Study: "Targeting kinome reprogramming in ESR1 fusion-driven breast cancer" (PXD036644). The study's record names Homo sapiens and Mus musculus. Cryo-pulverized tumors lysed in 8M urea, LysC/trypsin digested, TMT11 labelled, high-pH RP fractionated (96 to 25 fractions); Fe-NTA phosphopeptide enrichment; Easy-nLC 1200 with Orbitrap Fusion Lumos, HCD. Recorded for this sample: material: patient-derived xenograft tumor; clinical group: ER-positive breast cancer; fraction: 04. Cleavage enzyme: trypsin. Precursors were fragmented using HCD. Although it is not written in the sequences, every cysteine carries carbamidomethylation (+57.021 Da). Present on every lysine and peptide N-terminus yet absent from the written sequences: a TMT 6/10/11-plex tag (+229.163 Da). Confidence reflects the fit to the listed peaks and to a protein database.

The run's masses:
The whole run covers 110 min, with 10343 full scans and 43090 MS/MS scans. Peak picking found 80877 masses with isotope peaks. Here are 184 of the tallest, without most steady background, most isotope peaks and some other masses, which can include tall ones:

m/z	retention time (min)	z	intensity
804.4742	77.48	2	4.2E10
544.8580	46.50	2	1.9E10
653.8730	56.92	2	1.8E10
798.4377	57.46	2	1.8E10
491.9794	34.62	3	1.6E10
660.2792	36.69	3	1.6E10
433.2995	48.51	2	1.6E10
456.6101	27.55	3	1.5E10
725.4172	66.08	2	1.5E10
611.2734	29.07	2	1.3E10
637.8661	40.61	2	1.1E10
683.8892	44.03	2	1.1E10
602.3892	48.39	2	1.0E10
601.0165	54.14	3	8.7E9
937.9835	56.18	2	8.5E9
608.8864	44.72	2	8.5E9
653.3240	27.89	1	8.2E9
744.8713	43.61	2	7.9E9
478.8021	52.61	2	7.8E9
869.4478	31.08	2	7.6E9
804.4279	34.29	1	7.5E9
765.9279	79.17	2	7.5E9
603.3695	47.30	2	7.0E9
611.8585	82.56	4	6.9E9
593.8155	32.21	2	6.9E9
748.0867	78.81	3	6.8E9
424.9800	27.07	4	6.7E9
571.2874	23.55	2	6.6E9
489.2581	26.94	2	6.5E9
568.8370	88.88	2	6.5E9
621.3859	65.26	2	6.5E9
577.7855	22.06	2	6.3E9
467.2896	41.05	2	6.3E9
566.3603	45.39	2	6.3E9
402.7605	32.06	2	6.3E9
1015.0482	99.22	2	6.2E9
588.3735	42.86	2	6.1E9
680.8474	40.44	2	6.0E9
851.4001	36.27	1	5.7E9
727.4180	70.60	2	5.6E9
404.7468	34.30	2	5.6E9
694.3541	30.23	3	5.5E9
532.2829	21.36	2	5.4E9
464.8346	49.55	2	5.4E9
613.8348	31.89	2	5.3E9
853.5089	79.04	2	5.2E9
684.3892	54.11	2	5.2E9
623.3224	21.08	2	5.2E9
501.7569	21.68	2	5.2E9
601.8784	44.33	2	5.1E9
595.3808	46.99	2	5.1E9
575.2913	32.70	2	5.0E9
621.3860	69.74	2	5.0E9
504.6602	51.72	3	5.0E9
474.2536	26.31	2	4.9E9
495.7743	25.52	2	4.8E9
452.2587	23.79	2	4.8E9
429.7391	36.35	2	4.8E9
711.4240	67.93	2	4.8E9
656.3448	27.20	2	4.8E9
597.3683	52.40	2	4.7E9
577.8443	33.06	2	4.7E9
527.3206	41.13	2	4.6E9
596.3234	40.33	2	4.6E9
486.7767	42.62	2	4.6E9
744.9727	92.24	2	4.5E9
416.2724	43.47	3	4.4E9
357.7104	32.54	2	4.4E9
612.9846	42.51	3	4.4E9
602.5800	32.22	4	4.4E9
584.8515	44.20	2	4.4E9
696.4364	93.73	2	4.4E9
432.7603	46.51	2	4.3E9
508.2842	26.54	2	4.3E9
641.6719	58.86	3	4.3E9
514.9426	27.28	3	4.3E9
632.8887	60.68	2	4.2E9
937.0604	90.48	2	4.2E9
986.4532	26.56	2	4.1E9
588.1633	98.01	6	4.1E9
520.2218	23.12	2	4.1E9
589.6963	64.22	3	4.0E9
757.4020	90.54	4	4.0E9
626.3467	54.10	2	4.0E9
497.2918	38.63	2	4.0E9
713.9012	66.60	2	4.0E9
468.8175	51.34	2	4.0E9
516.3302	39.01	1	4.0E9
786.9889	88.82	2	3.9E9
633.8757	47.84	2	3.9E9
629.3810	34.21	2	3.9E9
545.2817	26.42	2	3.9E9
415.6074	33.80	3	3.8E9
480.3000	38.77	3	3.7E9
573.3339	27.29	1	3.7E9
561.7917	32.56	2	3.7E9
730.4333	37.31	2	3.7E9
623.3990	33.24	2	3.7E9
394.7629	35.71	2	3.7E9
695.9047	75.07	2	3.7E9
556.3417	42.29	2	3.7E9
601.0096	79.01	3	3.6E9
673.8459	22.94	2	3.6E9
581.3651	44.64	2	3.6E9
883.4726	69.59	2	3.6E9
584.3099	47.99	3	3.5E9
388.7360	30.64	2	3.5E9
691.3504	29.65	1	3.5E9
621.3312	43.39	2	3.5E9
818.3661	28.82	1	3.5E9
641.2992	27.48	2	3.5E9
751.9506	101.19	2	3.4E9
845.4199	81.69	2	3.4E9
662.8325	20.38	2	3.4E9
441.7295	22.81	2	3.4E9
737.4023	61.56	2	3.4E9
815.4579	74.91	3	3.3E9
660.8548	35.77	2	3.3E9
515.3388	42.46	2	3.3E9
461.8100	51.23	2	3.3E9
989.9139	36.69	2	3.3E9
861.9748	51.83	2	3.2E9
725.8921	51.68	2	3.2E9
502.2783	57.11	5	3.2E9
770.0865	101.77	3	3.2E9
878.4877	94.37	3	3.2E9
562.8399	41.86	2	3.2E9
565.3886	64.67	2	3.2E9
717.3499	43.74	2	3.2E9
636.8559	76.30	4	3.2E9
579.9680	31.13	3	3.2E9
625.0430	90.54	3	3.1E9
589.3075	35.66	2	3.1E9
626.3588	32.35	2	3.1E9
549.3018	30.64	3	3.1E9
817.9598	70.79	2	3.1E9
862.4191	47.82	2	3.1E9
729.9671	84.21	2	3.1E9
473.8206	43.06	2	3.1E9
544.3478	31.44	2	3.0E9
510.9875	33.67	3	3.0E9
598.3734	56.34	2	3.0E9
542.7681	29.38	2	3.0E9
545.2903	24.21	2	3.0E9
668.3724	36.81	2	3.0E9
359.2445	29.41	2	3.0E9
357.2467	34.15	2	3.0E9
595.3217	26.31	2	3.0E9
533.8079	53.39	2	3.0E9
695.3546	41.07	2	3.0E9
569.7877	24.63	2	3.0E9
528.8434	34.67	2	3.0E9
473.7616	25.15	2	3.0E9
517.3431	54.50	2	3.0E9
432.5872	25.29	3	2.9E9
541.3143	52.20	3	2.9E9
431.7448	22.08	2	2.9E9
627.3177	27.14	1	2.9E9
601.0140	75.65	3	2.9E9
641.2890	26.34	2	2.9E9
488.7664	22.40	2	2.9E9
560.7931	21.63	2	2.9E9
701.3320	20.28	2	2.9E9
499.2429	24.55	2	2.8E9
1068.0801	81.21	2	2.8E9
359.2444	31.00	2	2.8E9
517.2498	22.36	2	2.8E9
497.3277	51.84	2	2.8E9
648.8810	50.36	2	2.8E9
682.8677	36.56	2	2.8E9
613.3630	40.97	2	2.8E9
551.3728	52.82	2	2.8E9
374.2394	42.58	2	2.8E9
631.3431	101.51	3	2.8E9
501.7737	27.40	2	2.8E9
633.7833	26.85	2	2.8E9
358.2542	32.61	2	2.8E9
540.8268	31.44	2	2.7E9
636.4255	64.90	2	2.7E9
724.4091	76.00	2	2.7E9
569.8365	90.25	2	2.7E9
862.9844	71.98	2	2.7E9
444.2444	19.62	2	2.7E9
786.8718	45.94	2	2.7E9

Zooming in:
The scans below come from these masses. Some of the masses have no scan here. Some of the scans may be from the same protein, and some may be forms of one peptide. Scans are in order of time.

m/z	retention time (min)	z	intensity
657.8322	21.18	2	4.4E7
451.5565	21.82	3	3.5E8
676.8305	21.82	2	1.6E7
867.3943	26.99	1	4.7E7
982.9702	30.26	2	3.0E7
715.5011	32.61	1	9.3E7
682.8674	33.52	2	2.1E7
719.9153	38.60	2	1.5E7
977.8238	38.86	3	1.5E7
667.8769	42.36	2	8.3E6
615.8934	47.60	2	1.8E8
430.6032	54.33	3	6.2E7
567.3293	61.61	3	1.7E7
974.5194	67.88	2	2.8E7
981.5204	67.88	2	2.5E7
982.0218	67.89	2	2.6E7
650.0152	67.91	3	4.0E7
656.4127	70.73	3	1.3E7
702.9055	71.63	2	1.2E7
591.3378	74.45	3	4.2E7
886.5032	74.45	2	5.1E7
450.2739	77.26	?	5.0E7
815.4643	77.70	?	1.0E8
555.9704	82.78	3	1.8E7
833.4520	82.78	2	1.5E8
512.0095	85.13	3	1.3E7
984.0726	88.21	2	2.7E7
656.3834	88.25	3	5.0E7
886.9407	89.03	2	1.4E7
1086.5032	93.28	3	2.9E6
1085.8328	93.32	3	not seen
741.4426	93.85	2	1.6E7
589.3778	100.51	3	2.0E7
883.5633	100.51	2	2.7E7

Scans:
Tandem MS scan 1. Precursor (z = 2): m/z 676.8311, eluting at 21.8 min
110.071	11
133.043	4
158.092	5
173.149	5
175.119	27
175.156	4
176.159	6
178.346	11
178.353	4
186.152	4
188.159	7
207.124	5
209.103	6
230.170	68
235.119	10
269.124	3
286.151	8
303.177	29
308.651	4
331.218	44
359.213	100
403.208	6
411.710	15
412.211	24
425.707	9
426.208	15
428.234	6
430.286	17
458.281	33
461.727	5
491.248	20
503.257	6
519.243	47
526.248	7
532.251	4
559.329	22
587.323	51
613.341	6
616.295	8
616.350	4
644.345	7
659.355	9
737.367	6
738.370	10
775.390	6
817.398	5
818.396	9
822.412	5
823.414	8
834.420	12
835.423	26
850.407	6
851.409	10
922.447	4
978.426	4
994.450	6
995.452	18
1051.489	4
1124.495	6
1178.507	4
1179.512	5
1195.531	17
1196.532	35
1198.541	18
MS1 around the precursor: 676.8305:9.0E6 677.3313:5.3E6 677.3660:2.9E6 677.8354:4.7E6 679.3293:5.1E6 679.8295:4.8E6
Suggested sequence: ECPPHAEQR
Est. probability: 0.99
Alternative assignments: n/a
From: COP9 signalosome complex subunit 7b (COPS7B, Q9H9Q2, Homo sapiens)
Peak labels: 110.071 (imm(H)), 133.043 (imm(C(cam))), 158.092 (y1-NH3), 175.119 (y1), 230.170 (tag ion), 286.151 (y2-NH3), 303.177 (y2), 331.218 (a1), 359.213 (b1), 403.208 (int. PPHA), 425.707 (b5++), 491.248 (a2), 503.257 (y4), 519.243 (b2), 532.251 (int. PPHAE), 616.295 (b3), 737.367 (y6), 817.398 (y7-NH3), 822.412 (a5), 834.420 (y7), 850.407 (b5), 994.450 (y8)

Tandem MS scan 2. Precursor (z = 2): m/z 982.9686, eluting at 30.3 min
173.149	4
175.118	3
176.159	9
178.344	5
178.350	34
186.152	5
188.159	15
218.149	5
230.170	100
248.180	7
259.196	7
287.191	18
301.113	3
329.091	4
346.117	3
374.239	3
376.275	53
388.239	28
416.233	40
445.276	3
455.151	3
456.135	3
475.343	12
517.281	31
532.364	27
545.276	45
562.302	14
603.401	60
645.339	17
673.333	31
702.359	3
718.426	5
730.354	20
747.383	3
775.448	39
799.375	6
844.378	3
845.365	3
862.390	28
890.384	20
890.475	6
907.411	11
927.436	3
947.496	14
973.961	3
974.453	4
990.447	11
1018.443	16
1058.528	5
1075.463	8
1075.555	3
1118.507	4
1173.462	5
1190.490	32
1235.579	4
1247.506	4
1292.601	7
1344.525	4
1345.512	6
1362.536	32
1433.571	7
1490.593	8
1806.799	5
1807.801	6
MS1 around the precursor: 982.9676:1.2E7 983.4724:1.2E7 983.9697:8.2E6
Suggested sequence: GEEQGCQGDGDAGVK
Est. probability: 0.99
Alternative assignments: n/a
From: Ras and Rab interactor 1 (RIN1, Q13671, Homo sapiens)
Peak labels: 230.170 (tag ion), 259.196 (a1), 287.191 (b1), 301.113 (int. QGD), 346.117 (int. QGC), 376.275 (y1), 388.239 (a2), 416.233 (b2), 475.343 (y2), 517.281 (a3), 532.364 (y3), 545.276 (b3), 603.401 (y4), 645.339 (a4), 673.333 (b4), 702.359 (a5), 718.426 (y5), 730.354 (b5), 775.448 (y6), 862.390 (a6), 890.384 (b6), 890.475 (y7), 947.496 (y8), 973.961 (parent-H2O++), 974.453 (parent-NH3++), 990.447 (a7), 1018.443 (b7), 1058.528 (y9-NH3), 1075.463 (b8), 1075.555 (y9), 1173.462 (b9-NH3), 1190.490 (b9), 1235.579 (y10), 1247.506 (b10), 1292.601 (y11), 1344.525 (b11-H2O), 1345.512 (b11-NH3), 1362.536 (b11), 1433.571 (b12), 1490.593 (b13)

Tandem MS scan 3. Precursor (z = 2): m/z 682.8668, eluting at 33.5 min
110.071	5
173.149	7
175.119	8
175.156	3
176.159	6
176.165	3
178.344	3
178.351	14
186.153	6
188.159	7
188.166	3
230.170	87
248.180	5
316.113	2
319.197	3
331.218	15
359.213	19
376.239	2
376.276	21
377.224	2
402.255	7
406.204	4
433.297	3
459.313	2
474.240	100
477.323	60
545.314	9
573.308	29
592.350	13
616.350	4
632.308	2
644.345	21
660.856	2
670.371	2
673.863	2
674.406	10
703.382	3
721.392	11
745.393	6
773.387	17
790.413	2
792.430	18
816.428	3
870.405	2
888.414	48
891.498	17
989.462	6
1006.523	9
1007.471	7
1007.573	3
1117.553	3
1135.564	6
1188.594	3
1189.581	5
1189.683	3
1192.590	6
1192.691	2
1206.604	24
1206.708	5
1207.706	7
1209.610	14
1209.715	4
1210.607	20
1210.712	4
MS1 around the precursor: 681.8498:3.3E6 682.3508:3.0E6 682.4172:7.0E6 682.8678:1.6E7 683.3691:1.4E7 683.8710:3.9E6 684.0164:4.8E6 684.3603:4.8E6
Suggested sequence: EDVAEDTK
Est. probability: 0.99
Alternative assignments: n/a
From: GEM-interacting protein (GMIP, Q9P107, Homo sapiens)
Peak labels: 230.170 (tag ion), 316.113 (int. AED), 331.218 (a1), 359.213 (b1), 376.276 (y1), 459.313 (y2-H2O), 474.240 (b2), 477.323 (y2), 545.314 (a3), 573.308 (b3), 592.350 (y3), 616.350 (a4), 644.345 (b4), 673.863 (parent-H2O++), 703.382 (y4-H2O), 721.392 (y4), 745.393 (a5), 773.387 (b5), 792.430 (y5), 870.405 (b6-H2O), 888.414 (b6), 891.498 (y6), 989.462 (b7), 1006.523 (y7)

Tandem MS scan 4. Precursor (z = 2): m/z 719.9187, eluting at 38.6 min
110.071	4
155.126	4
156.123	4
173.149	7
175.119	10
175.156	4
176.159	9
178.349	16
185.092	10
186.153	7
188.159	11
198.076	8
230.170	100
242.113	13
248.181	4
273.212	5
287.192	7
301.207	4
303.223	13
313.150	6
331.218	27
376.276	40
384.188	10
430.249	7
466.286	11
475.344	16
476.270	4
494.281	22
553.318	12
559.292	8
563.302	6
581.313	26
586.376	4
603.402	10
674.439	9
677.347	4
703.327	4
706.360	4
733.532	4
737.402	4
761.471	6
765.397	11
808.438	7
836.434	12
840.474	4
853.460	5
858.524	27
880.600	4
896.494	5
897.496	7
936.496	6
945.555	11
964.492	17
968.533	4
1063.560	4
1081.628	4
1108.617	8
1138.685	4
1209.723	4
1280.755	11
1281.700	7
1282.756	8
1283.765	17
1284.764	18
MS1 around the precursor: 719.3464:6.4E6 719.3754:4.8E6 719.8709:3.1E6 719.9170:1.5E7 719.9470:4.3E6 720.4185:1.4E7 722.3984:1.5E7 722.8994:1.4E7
Suggested sequence: TYSPSAQVK
Est. probability: 0.99
Alternative assignments: n/a
From: Ras and Rab interactor 1 (RIN1, Q13671, Homo sapiens)
Peak labels: 185.092 (int. SP), 230.170 (tag ion), 303.223 (a1), 331.218 (b1), 376.276 (y1), 384.188 (int. PSAQ), 466.286 (a2), 475.344 (y2), 476.270 (b2-H2O), 494.281 (b2), 553.318 (a3), 563.302 (b3-H2O), 581.313 (b3), 586.376 (y3-NH3), 603.402 (y3), 674.439 (y4), 737.402 (a5), 761.471 (y5), 765.397 (b5), 808.438 (a6), 836.434 (b6), 858.524 (y6), 936.496 (a7), 945.555 (y7), 964.492 (b7), 1063.560 (b8), 1108.617 (y8)

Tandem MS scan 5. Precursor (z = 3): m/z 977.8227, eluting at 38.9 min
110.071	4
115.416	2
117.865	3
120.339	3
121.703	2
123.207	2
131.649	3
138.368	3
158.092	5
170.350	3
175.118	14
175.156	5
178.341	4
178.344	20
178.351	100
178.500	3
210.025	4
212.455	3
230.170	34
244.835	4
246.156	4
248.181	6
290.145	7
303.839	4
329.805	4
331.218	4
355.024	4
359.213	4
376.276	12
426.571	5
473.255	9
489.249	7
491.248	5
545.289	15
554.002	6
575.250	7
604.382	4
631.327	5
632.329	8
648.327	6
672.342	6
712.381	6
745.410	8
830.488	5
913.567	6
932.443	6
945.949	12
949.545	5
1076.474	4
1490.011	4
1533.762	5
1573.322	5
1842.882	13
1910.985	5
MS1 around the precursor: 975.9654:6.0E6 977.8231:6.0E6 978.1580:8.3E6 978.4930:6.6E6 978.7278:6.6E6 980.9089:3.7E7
Suggested sequence: unknown

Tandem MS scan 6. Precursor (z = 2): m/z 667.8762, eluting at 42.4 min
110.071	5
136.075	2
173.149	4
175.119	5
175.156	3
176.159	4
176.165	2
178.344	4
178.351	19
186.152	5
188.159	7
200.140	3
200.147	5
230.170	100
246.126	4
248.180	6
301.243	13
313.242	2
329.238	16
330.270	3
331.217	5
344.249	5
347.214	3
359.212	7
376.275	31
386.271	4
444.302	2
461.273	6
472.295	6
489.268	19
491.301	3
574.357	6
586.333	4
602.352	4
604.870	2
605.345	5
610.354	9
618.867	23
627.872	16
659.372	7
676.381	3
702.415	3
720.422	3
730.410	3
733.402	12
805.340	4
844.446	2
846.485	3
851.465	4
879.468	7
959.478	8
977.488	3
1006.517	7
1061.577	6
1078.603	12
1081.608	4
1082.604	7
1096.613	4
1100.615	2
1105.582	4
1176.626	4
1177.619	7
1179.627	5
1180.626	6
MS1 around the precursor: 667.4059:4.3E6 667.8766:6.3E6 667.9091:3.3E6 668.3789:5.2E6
Suggested sequence: VCIGANDK
Est. probability: 0.99
Alternative assignments: n/a
From: Zinc finger protein 407 (ZNF407, Q9C0G0, Homo sapiens)
Peak labels: 230.170 (tag ion), 301.243 (a1), 329.238 (b1), 376.275 (y1), 461.273 (a2), 489.268 (b2), 491.301 (y2), 574.357 (a3), 602.352 (b3), 605.345 (y3), 659.372 (b4), 676.381 (y4), 702.415 (a5), 730.410 (b5), 733.402 (y5), 844.446 (b6), 846.485 (y6), 959.478 (b7), 1006.517 (y7)

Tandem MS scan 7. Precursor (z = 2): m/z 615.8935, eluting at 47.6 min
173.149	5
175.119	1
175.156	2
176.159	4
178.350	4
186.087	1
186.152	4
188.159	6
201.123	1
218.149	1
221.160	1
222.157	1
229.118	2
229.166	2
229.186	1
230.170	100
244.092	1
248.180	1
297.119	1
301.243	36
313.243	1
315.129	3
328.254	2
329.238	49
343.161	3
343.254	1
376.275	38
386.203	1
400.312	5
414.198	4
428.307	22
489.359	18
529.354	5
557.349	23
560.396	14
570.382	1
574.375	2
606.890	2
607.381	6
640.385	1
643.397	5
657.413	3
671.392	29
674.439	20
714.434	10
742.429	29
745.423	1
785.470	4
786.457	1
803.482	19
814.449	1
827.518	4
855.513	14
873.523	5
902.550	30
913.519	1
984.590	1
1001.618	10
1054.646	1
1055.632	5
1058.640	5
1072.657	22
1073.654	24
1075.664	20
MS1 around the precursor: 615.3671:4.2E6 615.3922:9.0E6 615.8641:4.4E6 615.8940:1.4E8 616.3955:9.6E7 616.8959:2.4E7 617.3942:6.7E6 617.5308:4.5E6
Suggested sequence: VVENALK
Est. probability: 0.99
Alternative assignments: n/a
From: Importin-11 (IPO11, Q9UI26, Homo sapiens)
Peak labels: 186.087 (int. NA), 201.123 (int. VE-CO), 229.118 (int. VE), 230.170 (tag ion), 244.092 (int. EN), 297.119 (int. ENA-H2O), 301.243 (a1), 315.129 (int. ENA), 329.238 (b1), 343.161 (int. VEN), 376.275 (y1), 400.312 (a2), 414.198 (int. VENA), 428.307 (b2), 489.359 (y2), 529.354 (a3), 557.349 (b3), 560.396 (y3), 606.890 (parent-H2O++), 607.381 (parent-NH3++), 643.397 (a4), 657.413 (y4-NH3), 671.392 (b4), 674.439 (y4), 714.434 (a5), 742.429 (b5), 785.470 (y5-H2O), 786.457 (y5-NH3), 803.482 (y5), 827.518 (a6), 855.513 (b6), 902.550 (y6)

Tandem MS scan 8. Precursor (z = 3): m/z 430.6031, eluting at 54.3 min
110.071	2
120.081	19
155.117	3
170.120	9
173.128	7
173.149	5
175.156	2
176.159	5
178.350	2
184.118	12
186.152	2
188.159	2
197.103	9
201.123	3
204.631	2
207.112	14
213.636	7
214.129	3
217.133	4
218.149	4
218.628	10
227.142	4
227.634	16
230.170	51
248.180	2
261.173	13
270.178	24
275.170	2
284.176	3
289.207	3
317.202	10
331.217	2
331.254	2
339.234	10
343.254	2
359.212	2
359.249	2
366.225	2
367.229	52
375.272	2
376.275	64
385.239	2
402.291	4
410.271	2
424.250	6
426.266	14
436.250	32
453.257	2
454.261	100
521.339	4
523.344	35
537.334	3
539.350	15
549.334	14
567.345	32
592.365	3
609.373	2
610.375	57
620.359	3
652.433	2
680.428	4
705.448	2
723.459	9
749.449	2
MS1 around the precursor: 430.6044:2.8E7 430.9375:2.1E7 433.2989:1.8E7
Suggested sequence: HSLLSFK
Est. probability: 0.99
Alternative assignments: n/a
From: Probable ATP-dependent RNA helicase DDX60 (DDX60, Q8IY21, Homo sapiens) (or a close relative)
Peak labels: 110.071 (imm(H)), 120.081 (imm(F)), 173.128 (int. SL-CO), 184.118 (b1++), 201.123 (int. SL), 218.628 (b2-H2O++), 227.634 (b2++), 230.170 (tag ion), 275.170 (b3-H2O++), 284.176 (b3++), 339.234 (a1), 359.249 (y1-NH3), 367.229 (b1), 376.275 (y1), 426.266 (a2), 436.250 (b2-H2O), 454.261 (b2), 523.344 (y2), 539.350 (a3), 549.334 (b3-H2O), 567.345 (b3), 592.365 (y3-H2O), 610.375 (y3), 652.433 (a4), 680.428 (b4), 705.448 (y4-H2O), 723.459 (y4), 749.449 (b5-H2O)

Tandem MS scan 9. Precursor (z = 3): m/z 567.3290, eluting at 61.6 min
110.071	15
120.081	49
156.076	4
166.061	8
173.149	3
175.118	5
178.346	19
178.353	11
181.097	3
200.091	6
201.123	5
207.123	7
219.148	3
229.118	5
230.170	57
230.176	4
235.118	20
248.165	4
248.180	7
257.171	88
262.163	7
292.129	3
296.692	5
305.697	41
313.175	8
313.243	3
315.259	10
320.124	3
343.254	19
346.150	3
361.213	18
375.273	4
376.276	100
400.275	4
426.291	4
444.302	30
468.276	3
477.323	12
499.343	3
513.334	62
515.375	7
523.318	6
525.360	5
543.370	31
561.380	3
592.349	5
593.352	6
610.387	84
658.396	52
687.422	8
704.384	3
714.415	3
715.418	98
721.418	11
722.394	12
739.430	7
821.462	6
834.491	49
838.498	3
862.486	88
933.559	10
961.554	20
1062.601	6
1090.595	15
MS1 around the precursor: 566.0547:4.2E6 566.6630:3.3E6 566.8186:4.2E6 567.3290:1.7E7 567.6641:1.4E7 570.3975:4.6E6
Suggested sequence: LTVN[+0.9840]GFVEPHK
Est. probability: 0.99
Alternative assignments: n/a
From: Importin-11 (IPO11, Q9UI26, Homo sapiens)
Peak labels: 110.071 (imm(H)), 120.081 (imm(F)), 201.123 (int. TV), 207.123 (int. PH-CO), 229.118 (int. VE), 230.170 (tag ion), 235.118 (int. PH), 257.171 (y2++), 305.697 (y3++), 315.259 (a1), 320.124 (int. N[+0.9840]GF), 343.254 (b1), 361.213 (y4-H2O++), 376.276 (y1), 426.291 (b2-H2O), 444.302 (b2), 513.334 (y2), 515.375 (a3), 525.360 (b3-H2O), 543.370 (b3), 610.387 (y3), 658.396 (b4), 687.422 (a5), 715.418 (b5), 721.418 (y4-H2O), 739.430 (y4), 834.491 (a6), 838.498 (y5), 862.486 (b6), 933.559 (a7), 961.554 (b7), 1062.601 (a8), 1090.595 (b8)

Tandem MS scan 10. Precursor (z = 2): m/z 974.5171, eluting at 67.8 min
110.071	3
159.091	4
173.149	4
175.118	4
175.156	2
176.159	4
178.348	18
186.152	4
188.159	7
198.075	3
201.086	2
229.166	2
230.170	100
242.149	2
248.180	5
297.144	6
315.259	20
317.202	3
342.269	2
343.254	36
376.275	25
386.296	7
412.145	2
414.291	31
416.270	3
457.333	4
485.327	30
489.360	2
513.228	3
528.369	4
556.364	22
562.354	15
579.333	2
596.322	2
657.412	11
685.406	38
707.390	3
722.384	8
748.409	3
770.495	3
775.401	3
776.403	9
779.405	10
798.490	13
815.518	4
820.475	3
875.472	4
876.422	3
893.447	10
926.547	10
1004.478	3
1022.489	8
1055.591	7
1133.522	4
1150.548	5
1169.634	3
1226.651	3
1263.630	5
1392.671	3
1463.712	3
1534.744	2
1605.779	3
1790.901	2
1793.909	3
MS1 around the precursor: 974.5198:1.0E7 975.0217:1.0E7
Suggested sequence: LAAAELQENGCWK
Est. probability: 0.99
Alternative assignments: n/a
From: Glucose 1,6-bisphosphate synthase (PGM2L1, Q6PCE3, Homo sapiens)
Peak labels: 159.091 (imm(W)), 201.086 (int. AE), 230.170 (tag ion), 242.149 (int. LQ), 315.259 (a1), 343.254 (b1), 376.275 (y1), 386.296 (a2), 414.291 (b2), 457.333 (a3), 485.327 (b3), 528.369 (a4), 556.364 (b4), 562.354 (y2), 657.412 (a5), 685.406 (b5), 722.384 (y3), 770.495 (a6), 779.405 (y4), 798.490 (b6), 876.422 (y5-NH3), 893.447 (y5), 926.547 (b7), 1004.478 (y6-H2O), 1022.489 (y6), 1055.591 (b8), 1133.522 (y7-NH3), 1150.548 (y7), 1169.634 (b9), 1226.651 (b10), 1263.630 (y8), 1392.671 (y9), 1463.712 (y10), 1534.744 (y11), 1605.779 (y12)

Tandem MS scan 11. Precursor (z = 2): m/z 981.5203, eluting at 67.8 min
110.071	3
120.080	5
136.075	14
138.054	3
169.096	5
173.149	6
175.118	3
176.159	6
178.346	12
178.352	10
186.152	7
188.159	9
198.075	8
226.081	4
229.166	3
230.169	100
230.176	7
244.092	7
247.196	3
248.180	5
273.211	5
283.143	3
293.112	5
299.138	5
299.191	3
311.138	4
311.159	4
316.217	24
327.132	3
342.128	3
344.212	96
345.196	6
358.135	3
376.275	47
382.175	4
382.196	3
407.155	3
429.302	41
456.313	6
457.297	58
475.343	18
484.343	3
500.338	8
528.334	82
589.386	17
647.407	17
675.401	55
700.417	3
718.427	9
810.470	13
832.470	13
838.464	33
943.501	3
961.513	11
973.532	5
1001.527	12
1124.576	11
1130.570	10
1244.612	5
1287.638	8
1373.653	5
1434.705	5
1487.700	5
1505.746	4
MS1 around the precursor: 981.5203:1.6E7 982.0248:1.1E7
Suggested sequence: NIAFYYENENVK
Est. probability: 0.99
Alternative assignments: n/a
From: Probable ATP-dependent RNA helicase DDX60 (DDX60, Q8IY21, Homo sapiens)
Peak labels: 120.080 (imm(F)), 136.075 (imm(Y)), 226.081 (int. EN-H2O), 230.169 (tag ion), 244.092 (int. EN), 283.143 (int. FY-CO), 293.112 (int. YE), 299.138 (int. YY-CO), 311.138 (int. FY), 316.217 (a1), 327.132 (int. YY), 344.212 (b1), 358.135 (int. NEN), 376.275 (y1), 382.175 (int. AFY), 407.155 (int. YEN), 429.302 (a2), 457.297 (b2), 475.343 (y2), 500.338 (a3), 528.334 (b3), 589.386 (y3), 647.407 (a4), 675.401 (b4), 700.417 (y4-H2O), 718.427 (y4), 810.470 (a5), 832.470 (y5), 838.464 (b5), 943.501 (y6-H2O), 961.513 (y6), 973.532 (a6), 1001.527 (b6), 1124.576 (y7), 1130.570 (b7), 1244.612 (b8), 1287.638 (y8), 1373.653 (b9), 1434.705 (y9), 1487.700 (b10), 1505.746 (y10)

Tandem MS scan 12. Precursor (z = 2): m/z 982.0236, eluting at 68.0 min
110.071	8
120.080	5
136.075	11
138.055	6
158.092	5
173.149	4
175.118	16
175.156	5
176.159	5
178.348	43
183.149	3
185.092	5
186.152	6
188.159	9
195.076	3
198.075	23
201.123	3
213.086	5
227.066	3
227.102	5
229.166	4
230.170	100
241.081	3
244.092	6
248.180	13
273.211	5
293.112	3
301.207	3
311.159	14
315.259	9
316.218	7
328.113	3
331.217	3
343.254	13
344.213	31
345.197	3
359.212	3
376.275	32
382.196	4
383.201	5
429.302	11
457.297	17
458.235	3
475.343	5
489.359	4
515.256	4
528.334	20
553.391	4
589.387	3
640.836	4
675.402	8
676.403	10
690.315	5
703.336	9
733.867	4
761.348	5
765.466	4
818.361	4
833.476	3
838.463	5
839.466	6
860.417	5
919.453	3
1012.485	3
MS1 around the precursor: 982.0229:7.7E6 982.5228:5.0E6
Suggested sequence: NIAFYYENENVK with an M+1 precursor
Est. probability: 0.99
Alternative assignments: n/a
From: Probable ATP-dependent RNA helicase DDX60 (DDX60, Q8IY21, Homo sapiens)
Peak labels: 120.080 (imm(F)), 136.075 (imm(Y)), 230.170 (tag ion), 316.218 (a1), 344.213 (b1), 376.275 (y1), 429.302 (a2), 457.297 (b2), 475.343 (y2), 528.334 (b3), 589.387 (y3), 675.402 (b4), 676.403 (b4 iso1), 838.463 (b5), 839.466 (b5 iso1)

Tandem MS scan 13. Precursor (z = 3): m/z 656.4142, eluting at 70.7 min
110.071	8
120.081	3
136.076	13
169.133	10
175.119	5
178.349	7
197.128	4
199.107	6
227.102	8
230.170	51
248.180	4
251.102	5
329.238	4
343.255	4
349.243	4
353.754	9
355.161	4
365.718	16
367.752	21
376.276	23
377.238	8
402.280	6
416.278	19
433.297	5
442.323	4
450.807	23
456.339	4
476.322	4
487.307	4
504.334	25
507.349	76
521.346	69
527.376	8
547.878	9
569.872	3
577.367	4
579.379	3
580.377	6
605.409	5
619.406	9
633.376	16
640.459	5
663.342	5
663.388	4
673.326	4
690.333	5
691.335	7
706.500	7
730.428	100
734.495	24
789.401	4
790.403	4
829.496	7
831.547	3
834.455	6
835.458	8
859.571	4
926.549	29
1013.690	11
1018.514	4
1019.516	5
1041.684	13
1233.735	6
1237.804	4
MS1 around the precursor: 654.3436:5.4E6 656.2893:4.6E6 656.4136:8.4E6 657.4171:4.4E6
Suggested sequence: FKPPIPVPEQK
Est. probability: 0.99
Alternative assignments: n/a
From: Glucose 1,6-bisphosphate synthase (PGM2L1, Q6PCE3, Homo sapiens)
Peak labels: 120.081 (imm(F)), 169.133 (int. PV-CO), 197.128 (int. PV), 199.107 (int. PE-CO), 227.102 (int. PE), 230.170 (tag ion), 349.243 (a1), 355.161 (int. PEQ), 365.718 (y4++), 367.752 (b2++), 376.276 (y1), 377.238 (b1), 416.278 (b3++), 487.307 (y2-NH3), 504.334 (y2), 521.346 (b5++), 569.872 (b6++), 619.406 (b7++), 633.376 (y3), 706.500 (a2), 730.428 (y4), 734.495 (b2), 829.496 (y5), 831.547 (b3), 926.549 (y6), 1013.690 (a5), 1041.684 (b5), 1233.735 (y9), 1237.804 (b7)

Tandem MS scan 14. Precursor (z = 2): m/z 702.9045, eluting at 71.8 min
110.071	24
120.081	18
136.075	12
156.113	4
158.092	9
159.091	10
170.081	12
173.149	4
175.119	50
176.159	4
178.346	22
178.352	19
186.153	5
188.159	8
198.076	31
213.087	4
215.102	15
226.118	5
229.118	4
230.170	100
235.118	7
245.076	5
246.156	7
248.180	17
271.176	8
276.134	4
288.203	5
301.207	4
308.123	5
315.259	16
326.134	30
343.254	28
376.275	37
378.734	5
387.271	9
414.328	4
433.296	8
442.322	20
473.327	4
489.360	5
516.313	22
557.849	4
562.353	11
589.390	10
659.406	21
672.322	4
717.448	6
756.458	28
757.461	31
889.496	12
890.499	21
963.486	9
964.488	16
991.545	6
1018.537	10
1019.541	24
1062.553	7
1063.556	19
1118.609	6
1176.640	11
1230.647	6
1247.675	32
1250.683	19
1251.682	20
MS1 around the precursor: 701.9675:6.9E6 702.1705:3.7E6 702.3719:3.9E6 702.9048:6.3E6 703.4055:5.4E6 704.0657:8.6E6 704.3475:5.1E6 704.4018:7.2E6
Suggested sequence: LVFQGDEVLR
Est. probability: 0.99
Alternative assignments: n/a
From: GEM-interacting protein (GMIP, Q9P107, Homo sapiens)
Peak labels: 120.081 (imm(F)), 158.092 (y1-NH3), 175.119 (y1), 230.170 (tag ion), 271.176 (y2-NH3), 288.203 (y2), 315.259 (a1), 343.254 (b1), 387.271 (y3), 414.328 (a2), 442.322 (b2), 516.313 (y4), 589.390 (b3), 717.448 (b4), 756.458 (b5-H2O), 889.496 (b6), 963.486 (y8), 1018.537 (b7), 1062.553 (y9)

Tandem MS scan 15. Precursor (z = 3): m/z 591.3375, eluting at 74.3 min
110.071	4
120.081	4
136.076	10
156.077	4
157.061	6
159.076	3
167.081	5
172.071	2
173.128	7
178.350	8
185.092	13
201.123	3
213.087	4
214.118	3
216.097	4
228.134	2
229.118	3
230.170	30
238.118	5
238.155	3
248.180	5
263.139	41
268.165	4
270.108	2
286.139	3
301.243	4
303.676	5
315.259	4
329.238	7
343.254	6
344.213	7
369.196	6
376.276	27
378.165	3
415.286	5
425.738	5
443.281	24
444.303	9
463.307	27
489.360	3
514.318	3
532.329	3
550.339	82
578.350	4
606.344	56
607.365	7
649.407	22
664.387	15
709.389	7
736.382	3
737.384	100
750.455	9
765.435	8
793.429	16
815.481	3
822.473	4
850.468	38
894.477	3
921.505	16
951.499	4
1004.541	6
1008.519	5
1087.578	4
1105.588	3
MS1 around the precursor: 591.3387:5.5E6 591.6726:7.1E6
Suggested sequence: NVYMLATTVSSK
Est. probability: 0.99
Alternative assignments: n/a
From: Glucose 1,6-bisphosphate synthase (PGM2L1, Q6PCE3, Homo sapiens)
Peak labels: 136.076 (imm(Y)), 173.128 (int. TV-CO), 201.123 (int. TV), 230.170 (tag ion), 263.139 (int. VY), 344.213 (b1), 376.276 (y1), 415.286 (a2), 443.281 (b2), 463.307 (y2), 532.329 (y3-H2O), 550.339 (y3), 578.350 (a3), 606.344 (b3), 649.407 (y4), 709.389 (a4), 737.384 (b4), 750.455 (y5), 822.473 (a5), 850.468 (b5), 921.505 (b6), 1004.541 (b7-H2O), 1105.588 (b8-H2O)

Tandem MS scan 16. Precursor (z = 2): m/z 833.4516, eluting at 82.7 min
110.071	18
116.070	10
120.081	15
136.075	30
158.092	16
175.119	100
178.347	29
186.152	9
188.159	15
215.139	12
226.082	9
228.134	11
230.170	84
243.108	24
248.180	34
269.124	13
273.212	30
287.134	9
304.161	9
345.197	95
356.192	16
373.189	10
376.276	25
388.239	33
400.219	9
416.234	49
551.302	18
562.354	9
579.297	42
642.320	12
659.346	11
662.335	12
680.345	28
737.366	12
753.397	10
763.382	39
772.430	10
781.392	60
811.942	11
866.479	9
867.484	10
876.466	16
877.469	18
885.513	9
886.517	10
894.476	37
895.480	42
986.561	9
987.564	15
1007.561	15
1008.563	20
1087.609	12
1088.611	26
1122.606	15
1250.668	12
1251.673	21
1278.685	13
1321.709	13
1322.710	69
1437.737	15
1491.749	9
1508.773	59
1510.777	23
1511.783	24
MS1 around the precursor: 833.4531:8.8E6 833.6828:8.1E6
Suggested sequence: DAYTTLLNQLER
Est. probability: 0.99
Alternative assignments: n/a
From: Probable ATP-dependent RNA helicase DDX60 (DDX60, Q8IY21, Homo sapiens)
Peak labels: 136.075 (imm(Y)), 158.092 (y1-NH3), 175.119 (y1), 215.139 (int. TL), 228.134 (int. LN), 230.170 (tag ion), 243.108 (int. NQ), 287.134 (y2-NH3), 304.161 (y2), 345.197 (b1), 356.192 (int. LNQ), 388.239 (a2), 400.219 (y3-NH3), 416.234 (b2), 551.302 (a3), 579.297 (b3), 642.320 (y5-NH3), 659.346 (y5), 662.335 (b4-H2O), 680.345 (b4), 753.397 (a5), 763.382 (b5-H2O), 772.430 (y6), 781.392 (b5), 866.479 (a6), 867.484 (a6 iso1), 876.466 (b6-H2O), 885.513 (y7), 886.517 (y7 iso1), 894.476 (b6), 895.480 (b6 iso1), 986.561 (y8), 1007.561 (b7), 1087.609 (y9), 1250.668 (y10), 1321.709 (y11)

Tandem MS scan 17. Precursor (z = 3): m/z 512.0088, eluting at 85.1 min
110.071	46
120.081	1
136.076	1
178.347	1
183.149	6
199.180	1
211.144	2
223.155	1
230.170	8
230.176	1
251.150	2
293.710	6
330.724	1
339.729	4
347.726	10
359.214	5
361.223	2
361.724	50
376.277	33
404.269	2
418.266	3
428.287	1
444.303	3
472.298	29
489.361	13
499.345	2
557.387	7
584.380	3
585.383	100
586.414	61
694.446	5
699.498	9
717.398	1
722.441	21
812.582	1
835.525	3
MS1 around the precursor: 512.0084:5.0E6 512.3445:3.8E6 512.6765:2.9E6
Suggested sequence: ELIHLLPIK
Est. probability: 0.99
Alternative assignments: n/a
From: Nucleolar complex protein 3 homolog (NOC3L, Q8WTT2, Homo sapiens)
Peak labels: 110.071 (imm(H)), 183.149 (int. LP-CO), 211.144 (int. LP), 223.155 (int. IH-CO), 230.170 (tag ion), 251.150 (int. IH), 293.710 (y3++), 359.214 (b1), 361.724 (b4++), 376.277 (y1), 418.266 (b5++), 444.303 (a2), 472.298 (b2), 489.361 (y2), 557.387 (a3), 585.383 (b3), 586.414 (y3), 694.446 (a4), 699.498 (y4), 722.441 (b4), 812.582 (y5), 835.525 (b5)

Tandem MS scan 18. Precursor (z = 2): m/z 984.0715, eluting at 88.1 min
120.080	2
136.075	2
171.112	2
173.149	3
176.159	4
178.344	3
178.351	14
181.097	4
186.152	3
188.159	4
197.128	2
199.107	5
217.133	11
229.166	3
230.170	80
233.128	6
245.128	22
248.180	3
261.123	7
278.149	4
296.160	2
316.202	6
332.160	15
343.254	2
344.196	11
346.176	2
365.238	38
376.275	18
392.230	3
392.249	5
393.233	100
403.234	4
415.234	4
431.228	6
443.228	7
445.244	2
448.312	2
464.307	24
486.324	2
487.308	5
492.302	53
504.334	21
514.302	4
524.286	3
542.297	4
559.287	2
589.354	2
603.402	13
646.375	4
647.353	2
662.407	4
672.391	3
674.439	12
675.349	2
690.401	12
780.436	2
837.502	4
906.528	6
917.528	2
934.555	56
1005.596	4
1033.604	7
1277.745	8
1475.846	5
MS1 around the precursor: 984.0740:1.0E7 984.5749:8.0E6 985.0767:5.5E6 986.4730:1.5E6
Suggested sequence: YVPTPFVPYAVQK
Est. probability: 0.99
Alternative assignments: n/a
From: Glucose 1,6-bisphosphate synthase (PGM2L1, Q6PCE3, Homo sapiens)
Peak labels: 120.080 (imm(F)), 136.075 (imm(Y)), 171.112 (int. AV), 181.097 (int. PT-H2O), 197.128 (int. VP), 199.107 (int. PT), 217.133 (int. PF-CO), 230.170 (tag ion), 233.128 (int. PY-CO), 245.128 (int. PF), 261.123 (int. PY), 278.149 (int. PTP-H2O), 296.160 (int. PTP), 332.160 (int. PYA), 344.196 (int. PFV), 346.176 (int. TPF), 365.238 (a1), 376.275 (y1), 393.233 (b1), 431.228 (int. VPYA), 443.228 (int. PTPF), 445.244 (int. TPFV), 464.307 (a2), 486.324 (y2-H2O), 487.308 (y2-NH3), 492.302 (b2), 504.334 (y2), 542.297 (int. PTPFV), 559.287 (int. PYAVQ), 589.354 (b3), 603.402 (y3), 662.407 (a4), 672.391 (b4-H2O), 674.439 (y4), 675.349 (int. PFVPYA), 690.401 (b4), 837.502 (y5), 917.528 (y6-NH3), 934.555 (y6), 1277.745 (y9), 1475.846 (y11)

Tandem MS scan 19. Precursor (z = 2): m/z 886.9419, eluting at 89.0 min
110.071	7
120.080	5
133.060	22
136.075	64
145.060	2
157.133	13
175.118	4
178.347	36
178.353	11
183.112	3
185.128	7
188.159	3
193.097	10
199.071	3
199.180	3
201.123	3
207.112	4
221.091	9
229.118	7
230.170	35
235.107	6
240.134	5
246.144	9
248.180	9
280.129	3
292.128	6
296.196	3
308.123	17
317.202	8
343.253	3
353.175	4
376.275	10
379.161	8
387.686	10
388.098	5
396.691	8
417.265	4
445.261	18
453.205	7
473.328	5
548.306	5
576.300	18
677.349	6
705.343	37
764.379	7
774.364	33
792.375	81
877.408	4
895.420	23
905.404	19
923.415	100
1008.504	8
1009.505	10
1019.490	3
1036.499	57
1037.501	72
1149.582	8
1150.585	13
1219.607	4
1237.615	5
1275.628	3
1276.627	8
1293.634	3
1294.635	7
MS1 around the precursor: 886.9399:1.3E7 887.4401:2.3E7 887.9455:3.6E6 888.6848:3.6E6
Suggested sequence: no confident match

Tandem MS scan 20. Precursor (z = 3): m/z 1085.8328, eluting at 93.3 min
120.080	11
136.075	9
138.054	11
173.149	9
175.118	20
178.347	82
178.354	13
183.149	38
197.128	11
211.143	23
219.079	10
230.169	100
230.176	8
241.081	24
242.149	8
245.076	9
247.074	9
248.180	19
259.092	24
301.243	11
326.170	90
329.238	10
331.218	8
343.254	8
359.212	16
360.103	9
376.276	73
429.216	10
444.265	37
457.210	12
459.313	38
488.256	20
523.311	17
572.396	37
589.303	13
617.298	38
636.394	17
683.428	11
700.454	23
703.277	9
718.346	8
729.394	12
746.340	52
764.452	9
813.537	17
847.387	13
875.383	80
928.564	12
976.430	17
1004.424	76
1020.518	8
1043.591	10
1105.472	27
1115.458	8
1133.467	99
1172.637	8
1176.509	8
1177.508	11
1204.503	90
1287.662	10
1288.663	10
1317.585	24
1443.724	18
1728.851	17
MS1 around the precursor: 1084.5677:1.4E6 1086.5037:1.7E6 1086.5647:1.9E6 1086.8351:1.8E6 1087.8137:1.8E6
Suggested sequence: EEEEEEEALPLDMMDEDDLQLM[+15.9949]K
Est. probability: 0.99
Alternative assignments: n/a
From: Nucleolar complex protein 3 homolog (NOC3L, Q8WTT2, Homo sapiens)
Peak labels: 183.149 (int. LP-CO), 211.143 (int. LP), 219.079 (int. DM-CO), 230.169 (tag ion), 241.081 (int. EE-H2O), 242.149 (int. LQ), 245.076 (int. DE), 247.074 (int. DM), 259.092 (int. EE), 326.170 (int. PLD), 331.218 (a1), 359.212 (b1), 360.103 (int. DED), 376.276 (y1), 457.210 (int. PLDM), 459.313 (y2-CH4SO), 488.256 (b2), 523.311 (y2), 572.396 (y3-CH4SO), 589.303 (a3), 617.298 (b3), 636.394 (y3), 700.454 (y4-CH4SO), 703.277 (int. PLDMMD), 718.346 (a4), 746.340 (b4), 764.452 (y4), 813.537 (y5-CH4SO), 847.387 (a5), 875.383 (b5), 928.564 (y6-CH4SO), 976.430 (a6), 1004.424 (b6), 1043.591 (y7-CH4SO), 1105.472 (a7), 1115.458 (b7-H2O), 1133.467 (b7), 1172.637 (y8-CH4SO), 1176.509 (a8), 1177.508 (a8 iso1), 1204.503 (b8), 1287.662 (y9-CH4SO), 1288.663 (y9-CH4SO iso1), 1317.585 (b9)

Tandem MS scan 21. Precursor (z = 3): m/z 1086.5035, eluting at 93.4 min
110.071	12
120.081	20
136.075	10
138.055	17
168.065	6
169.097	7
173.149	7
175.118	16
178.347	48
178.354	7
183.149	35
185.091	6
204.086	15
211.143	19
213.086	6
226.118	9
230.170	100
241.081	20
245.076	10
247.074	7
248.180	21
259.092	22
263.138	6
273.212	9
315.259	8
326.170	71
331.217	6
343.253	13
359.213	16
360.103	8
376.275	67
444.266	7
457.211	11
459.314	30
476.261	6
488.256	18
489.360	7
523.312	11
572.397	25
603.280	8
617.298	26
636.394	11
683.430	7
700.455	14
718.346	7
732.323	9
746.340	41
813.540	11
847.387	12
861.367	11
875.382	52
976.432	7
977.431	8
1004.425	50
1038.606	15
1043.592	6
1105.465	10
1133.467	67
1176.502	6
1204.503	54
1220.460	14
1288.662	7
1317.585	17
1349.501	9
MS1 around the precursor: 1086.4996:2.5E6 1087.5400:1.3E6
Suggested sequence: EEEEEEEALPLDMMDEDDLQLM[+15.9949]K with an M+2 precursor
Est. probability: 0.98
Alternative assignments: n/a
From: Nucleolar complex protein 3 homolog (NOC3L, Q8WTT2, Homo sapiens)
Peak labels: 230.170 (tag ion), 326.170 (int. PLD), 331.217 (a1), 359.213 (b1), 360.103 (int. DED), 376.275 (y1), 457.211 (int. PLDM), 459.314 (y2-CH4SO), 488.256 (b2), 523.312 (y2), 572.397 (y3-CH4SO), 617.298 (b3), 636.394 (y3), 700.455 (y4-CH4SO), 718.346 (a4), 746.340 (b4), 813.540 (y5-CH4SO), 847.387 (a5), 875.382 (b5), 976.432 (a6), 977.431 (a6 iso1), 1004.425 (b6), 1043.592 (y7-CH4SO), 1105.465 (a7), 1133.467 (b7), 1176.502 (a8), 1204.503 (b8), 1317.585 (b9)

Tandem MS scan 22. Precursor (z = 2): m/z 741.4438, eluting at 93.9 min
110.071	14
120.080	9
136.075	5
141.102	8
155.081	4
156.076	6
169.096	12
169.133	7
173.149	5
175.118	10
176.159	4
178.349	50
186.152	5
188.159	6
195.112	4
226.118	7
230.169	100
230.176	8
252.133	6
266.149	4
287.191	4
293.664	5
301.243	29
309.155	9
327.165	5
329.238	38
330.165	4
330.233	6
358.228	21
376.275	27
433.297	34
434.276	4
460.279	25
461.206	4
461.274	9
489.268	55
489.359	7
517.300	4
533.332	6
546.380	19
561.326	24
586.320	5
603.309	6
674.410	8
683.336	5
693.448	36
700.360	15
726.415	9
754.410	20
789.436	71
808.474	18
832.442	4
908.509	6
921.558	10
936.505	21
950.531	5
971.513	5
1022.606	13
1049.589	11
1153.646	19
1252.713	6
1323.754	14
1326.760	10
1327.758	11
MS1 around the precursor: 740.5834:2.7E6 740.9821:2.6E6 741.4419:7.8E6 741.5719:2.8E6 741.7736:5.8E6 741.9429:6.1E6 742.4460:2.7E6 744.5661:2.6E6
Suggested sequence: VMTLDFLGK
Est. probability: 0.99
Alternative assignments: n/a
From: DNA topoisomerase 3-beta-1 (TOP3B, O95985, Homo sapiens)
Peak labels: 120.080 (imm(F)), 230.169 (tag ion), 301.243 (a1), 329.238 (b1), 330.165 (int. TLD), 376.275 (y1), 433.297 (y2), 460.279 (b2), 461.206 (int. MTLD), 489.268 (int. LDFL), 533.332 (a3), 546.380 (y3), 561.326 (b3), 674.410 (b4), 693.448 (y4), 789.436 (b5), 808.474 (y5), 908.509 (a6), 921.558 (y6), 936.505 (b6), 1022.606 (y7), 1049.589 (b7), 1153.646 (y8)

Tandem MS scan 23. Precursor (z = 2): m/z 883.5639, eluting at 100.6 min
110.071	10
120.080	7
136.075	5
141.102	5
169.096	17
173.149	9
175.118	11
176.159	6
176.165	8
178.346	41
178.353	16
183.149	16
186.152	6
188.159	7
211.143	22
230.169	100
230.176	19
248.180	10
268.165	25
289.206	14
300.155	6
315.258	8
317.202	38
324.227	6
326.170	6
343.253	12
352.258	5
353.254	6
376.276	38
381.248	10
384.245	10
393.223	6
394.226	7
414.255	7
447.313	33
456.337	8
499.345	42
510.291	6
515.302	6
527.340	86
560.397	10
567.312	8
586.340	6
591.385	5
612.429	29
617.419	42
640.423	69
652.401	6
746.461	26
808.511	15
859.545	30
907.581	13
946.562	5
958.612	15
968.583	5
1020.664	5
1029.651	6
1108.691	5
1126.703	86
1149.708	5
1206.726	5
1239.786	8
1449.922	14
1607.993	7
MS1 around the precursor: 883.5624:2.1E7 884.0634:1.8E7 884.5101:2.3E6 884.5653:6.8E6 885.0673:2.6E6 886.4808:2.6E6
Suggested sequence: SPLLPAVLEGLAK
Est. probability: 0.99
Alternative assignments: n/a
From: Nucleolar complex protein 3 homolog (NOC3L, Q8WTT2, Homo sapiens)
Peak labels: 141.102 (int. PA-CO), 169.096 (int. PA), 183.149 (int. PL-CO), 211.143 (int. PL), 230.169 (tag ion), 268.165 (int. PAV), 289.206 (a1), 300.155 (int. LEG), 317.202 (b1), 324.227 (int. PLL), 376.276 (y1), 381.248 (int. LPAV), 414.255 (b2), 447.313 (y2), 499.345 (a3), 510.291 (int. PAVLE), 527.340 (b3), 560.397 (y3), 567.312 (int. PAVLEG), 591.385 (int. PLLPAV), 612.429 (a4), 617.419 (y4), 640.423 (b4), 746.461 (y5), 808.511 (b6), 859.545 (y6), 907.581 (b7), 958.612 (y7), 1020.664 (b8), 1029.651 (y8), 1108.691 (y9-H2O), 1126.703 (y9), 1149.708 (b9), 1206.726 (b10), 1239.786 (y10), 1449.922 (y12)

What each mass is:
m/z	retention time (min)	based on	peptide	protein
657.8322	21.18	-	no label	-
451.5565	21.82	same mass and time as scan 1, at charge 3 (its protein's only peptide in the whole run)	ECPPHAEQR	COPS7B (rests on one peptide)
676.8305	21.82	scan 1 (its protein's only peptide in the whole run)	ECPPHAEQR	COPS7B (rests on one peptide)
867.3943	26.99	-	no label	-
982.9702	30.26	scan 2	GEEQGCQGDGDAGVK	RIN1
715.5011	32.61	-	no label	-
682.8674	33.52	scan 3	EDVAEDTK	GMIP
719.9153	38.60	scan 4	TYSPSAQVK	RIN1
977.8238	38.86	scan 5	no label	-
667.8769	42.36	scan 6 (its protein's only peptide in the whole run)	VCIGANDK	ZNF407 (rests on one peptide)
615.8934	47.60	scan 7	VVENALK	IPO11
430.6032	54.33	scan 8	HSLLSFK	DDX60 (or a close relative)
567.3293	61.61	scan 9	LTVN[+0.9840]GFVEPHK	IPO11
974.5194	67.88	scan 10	LAAAELQENGCWK	PGM2L1
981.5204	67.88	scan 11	NIAFYYENENVK	DDX60
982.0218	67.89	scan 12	NIAFYYENENVK with an M+1 precursor	DDX60
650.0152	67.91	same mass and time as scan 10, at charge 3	LAAAELQENGCWK	PGM2L1
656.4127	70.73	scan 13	FKPPIPVPEQK	PGM2L1
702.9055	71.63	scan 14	LVFQGDEVLR	GMIP
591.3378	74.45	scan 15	NVYMLATTVSSK	PGM2L1
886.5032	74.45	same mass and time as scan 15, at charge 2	NVYMLATTVSSK	PGM2L1
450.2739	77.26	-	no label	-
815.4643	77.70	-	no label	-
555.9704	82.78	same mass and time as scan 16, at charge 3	DAYTTLLNQLER	DDX60
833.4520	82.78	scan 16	DAYTTLLNQLER	DDX60
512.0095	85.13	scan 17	ELIHLLPIK	NOC3L
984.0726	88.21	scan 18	YVPTPFVPYAVQK	PGM2L1
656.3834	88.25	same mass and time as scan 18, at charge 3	YVPTPFVPYAVQK	PGM2L1
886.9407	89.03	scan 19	no label	-
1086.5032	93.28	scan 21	EEEEEEEALPLDMMDEDDLQLM[+15.9949]K with an M+2 precursor	NOC3L
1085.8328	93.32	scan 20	EEEEEEEALPLDMMDEDDLQLM[+15.9949]K	NOC3L
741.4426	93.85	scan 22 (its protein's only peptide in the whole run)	VMTLDFLGK	TOP3B (rests on one peptide)
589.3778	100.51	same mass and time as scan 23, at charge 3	SPLLPAVLEGLAK	NOC3L
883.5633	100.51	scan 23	SPLLPAVLEGLAK	NOC3L

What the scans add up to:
- Scans 2 and 4: 2 peptides of Ras and Rab interactor 1 (RIN1, Q13671, Homo sapiens). These scans cover residues 505-513 and 728-742 of its 783 residues.
- Scans 3 and 14: 2 peptides of GEM-interacting protein (GMIP, Q9P107, Homo sapiens). These scans cover residues 299-308 and 834-841 of its 970 residues.
- Scans 7 and 9: 2 peptides of Importin-11 (IPO11, Q9UI26, Homo sapiens). These scans cover residues 221-231 and 751-757 of its 975 residues.
- Scans 8, 11, 12 and 16: 3 peptides of Probable ATP-dependent RNA helicase DDX60 (DDX60, Q8IY21, Homo sapiens). These scans cover residues 209-220, 383-394 and 1395-1401 of its 1712 residues. 1 of the peptides could also come from a close relative.
- Scans 10, 13, 15 and 18: 4 peptides of Glucose 1,6-bisphosphate synthase (PGM2L1, Q6PCE3, Homo sapiens). These scans cover residues 151-163, 282-292, 338-350 and 381-392 of its 622 residues.
- Scans 17, 20, 21 and 23: 3 peptides of Nucleolar complex protein 3 homolog (NOC3L, Q8WTT2, Homo sapiens). These scans cover residues 79-101, 148-156 and 512-524 of its 800 residues.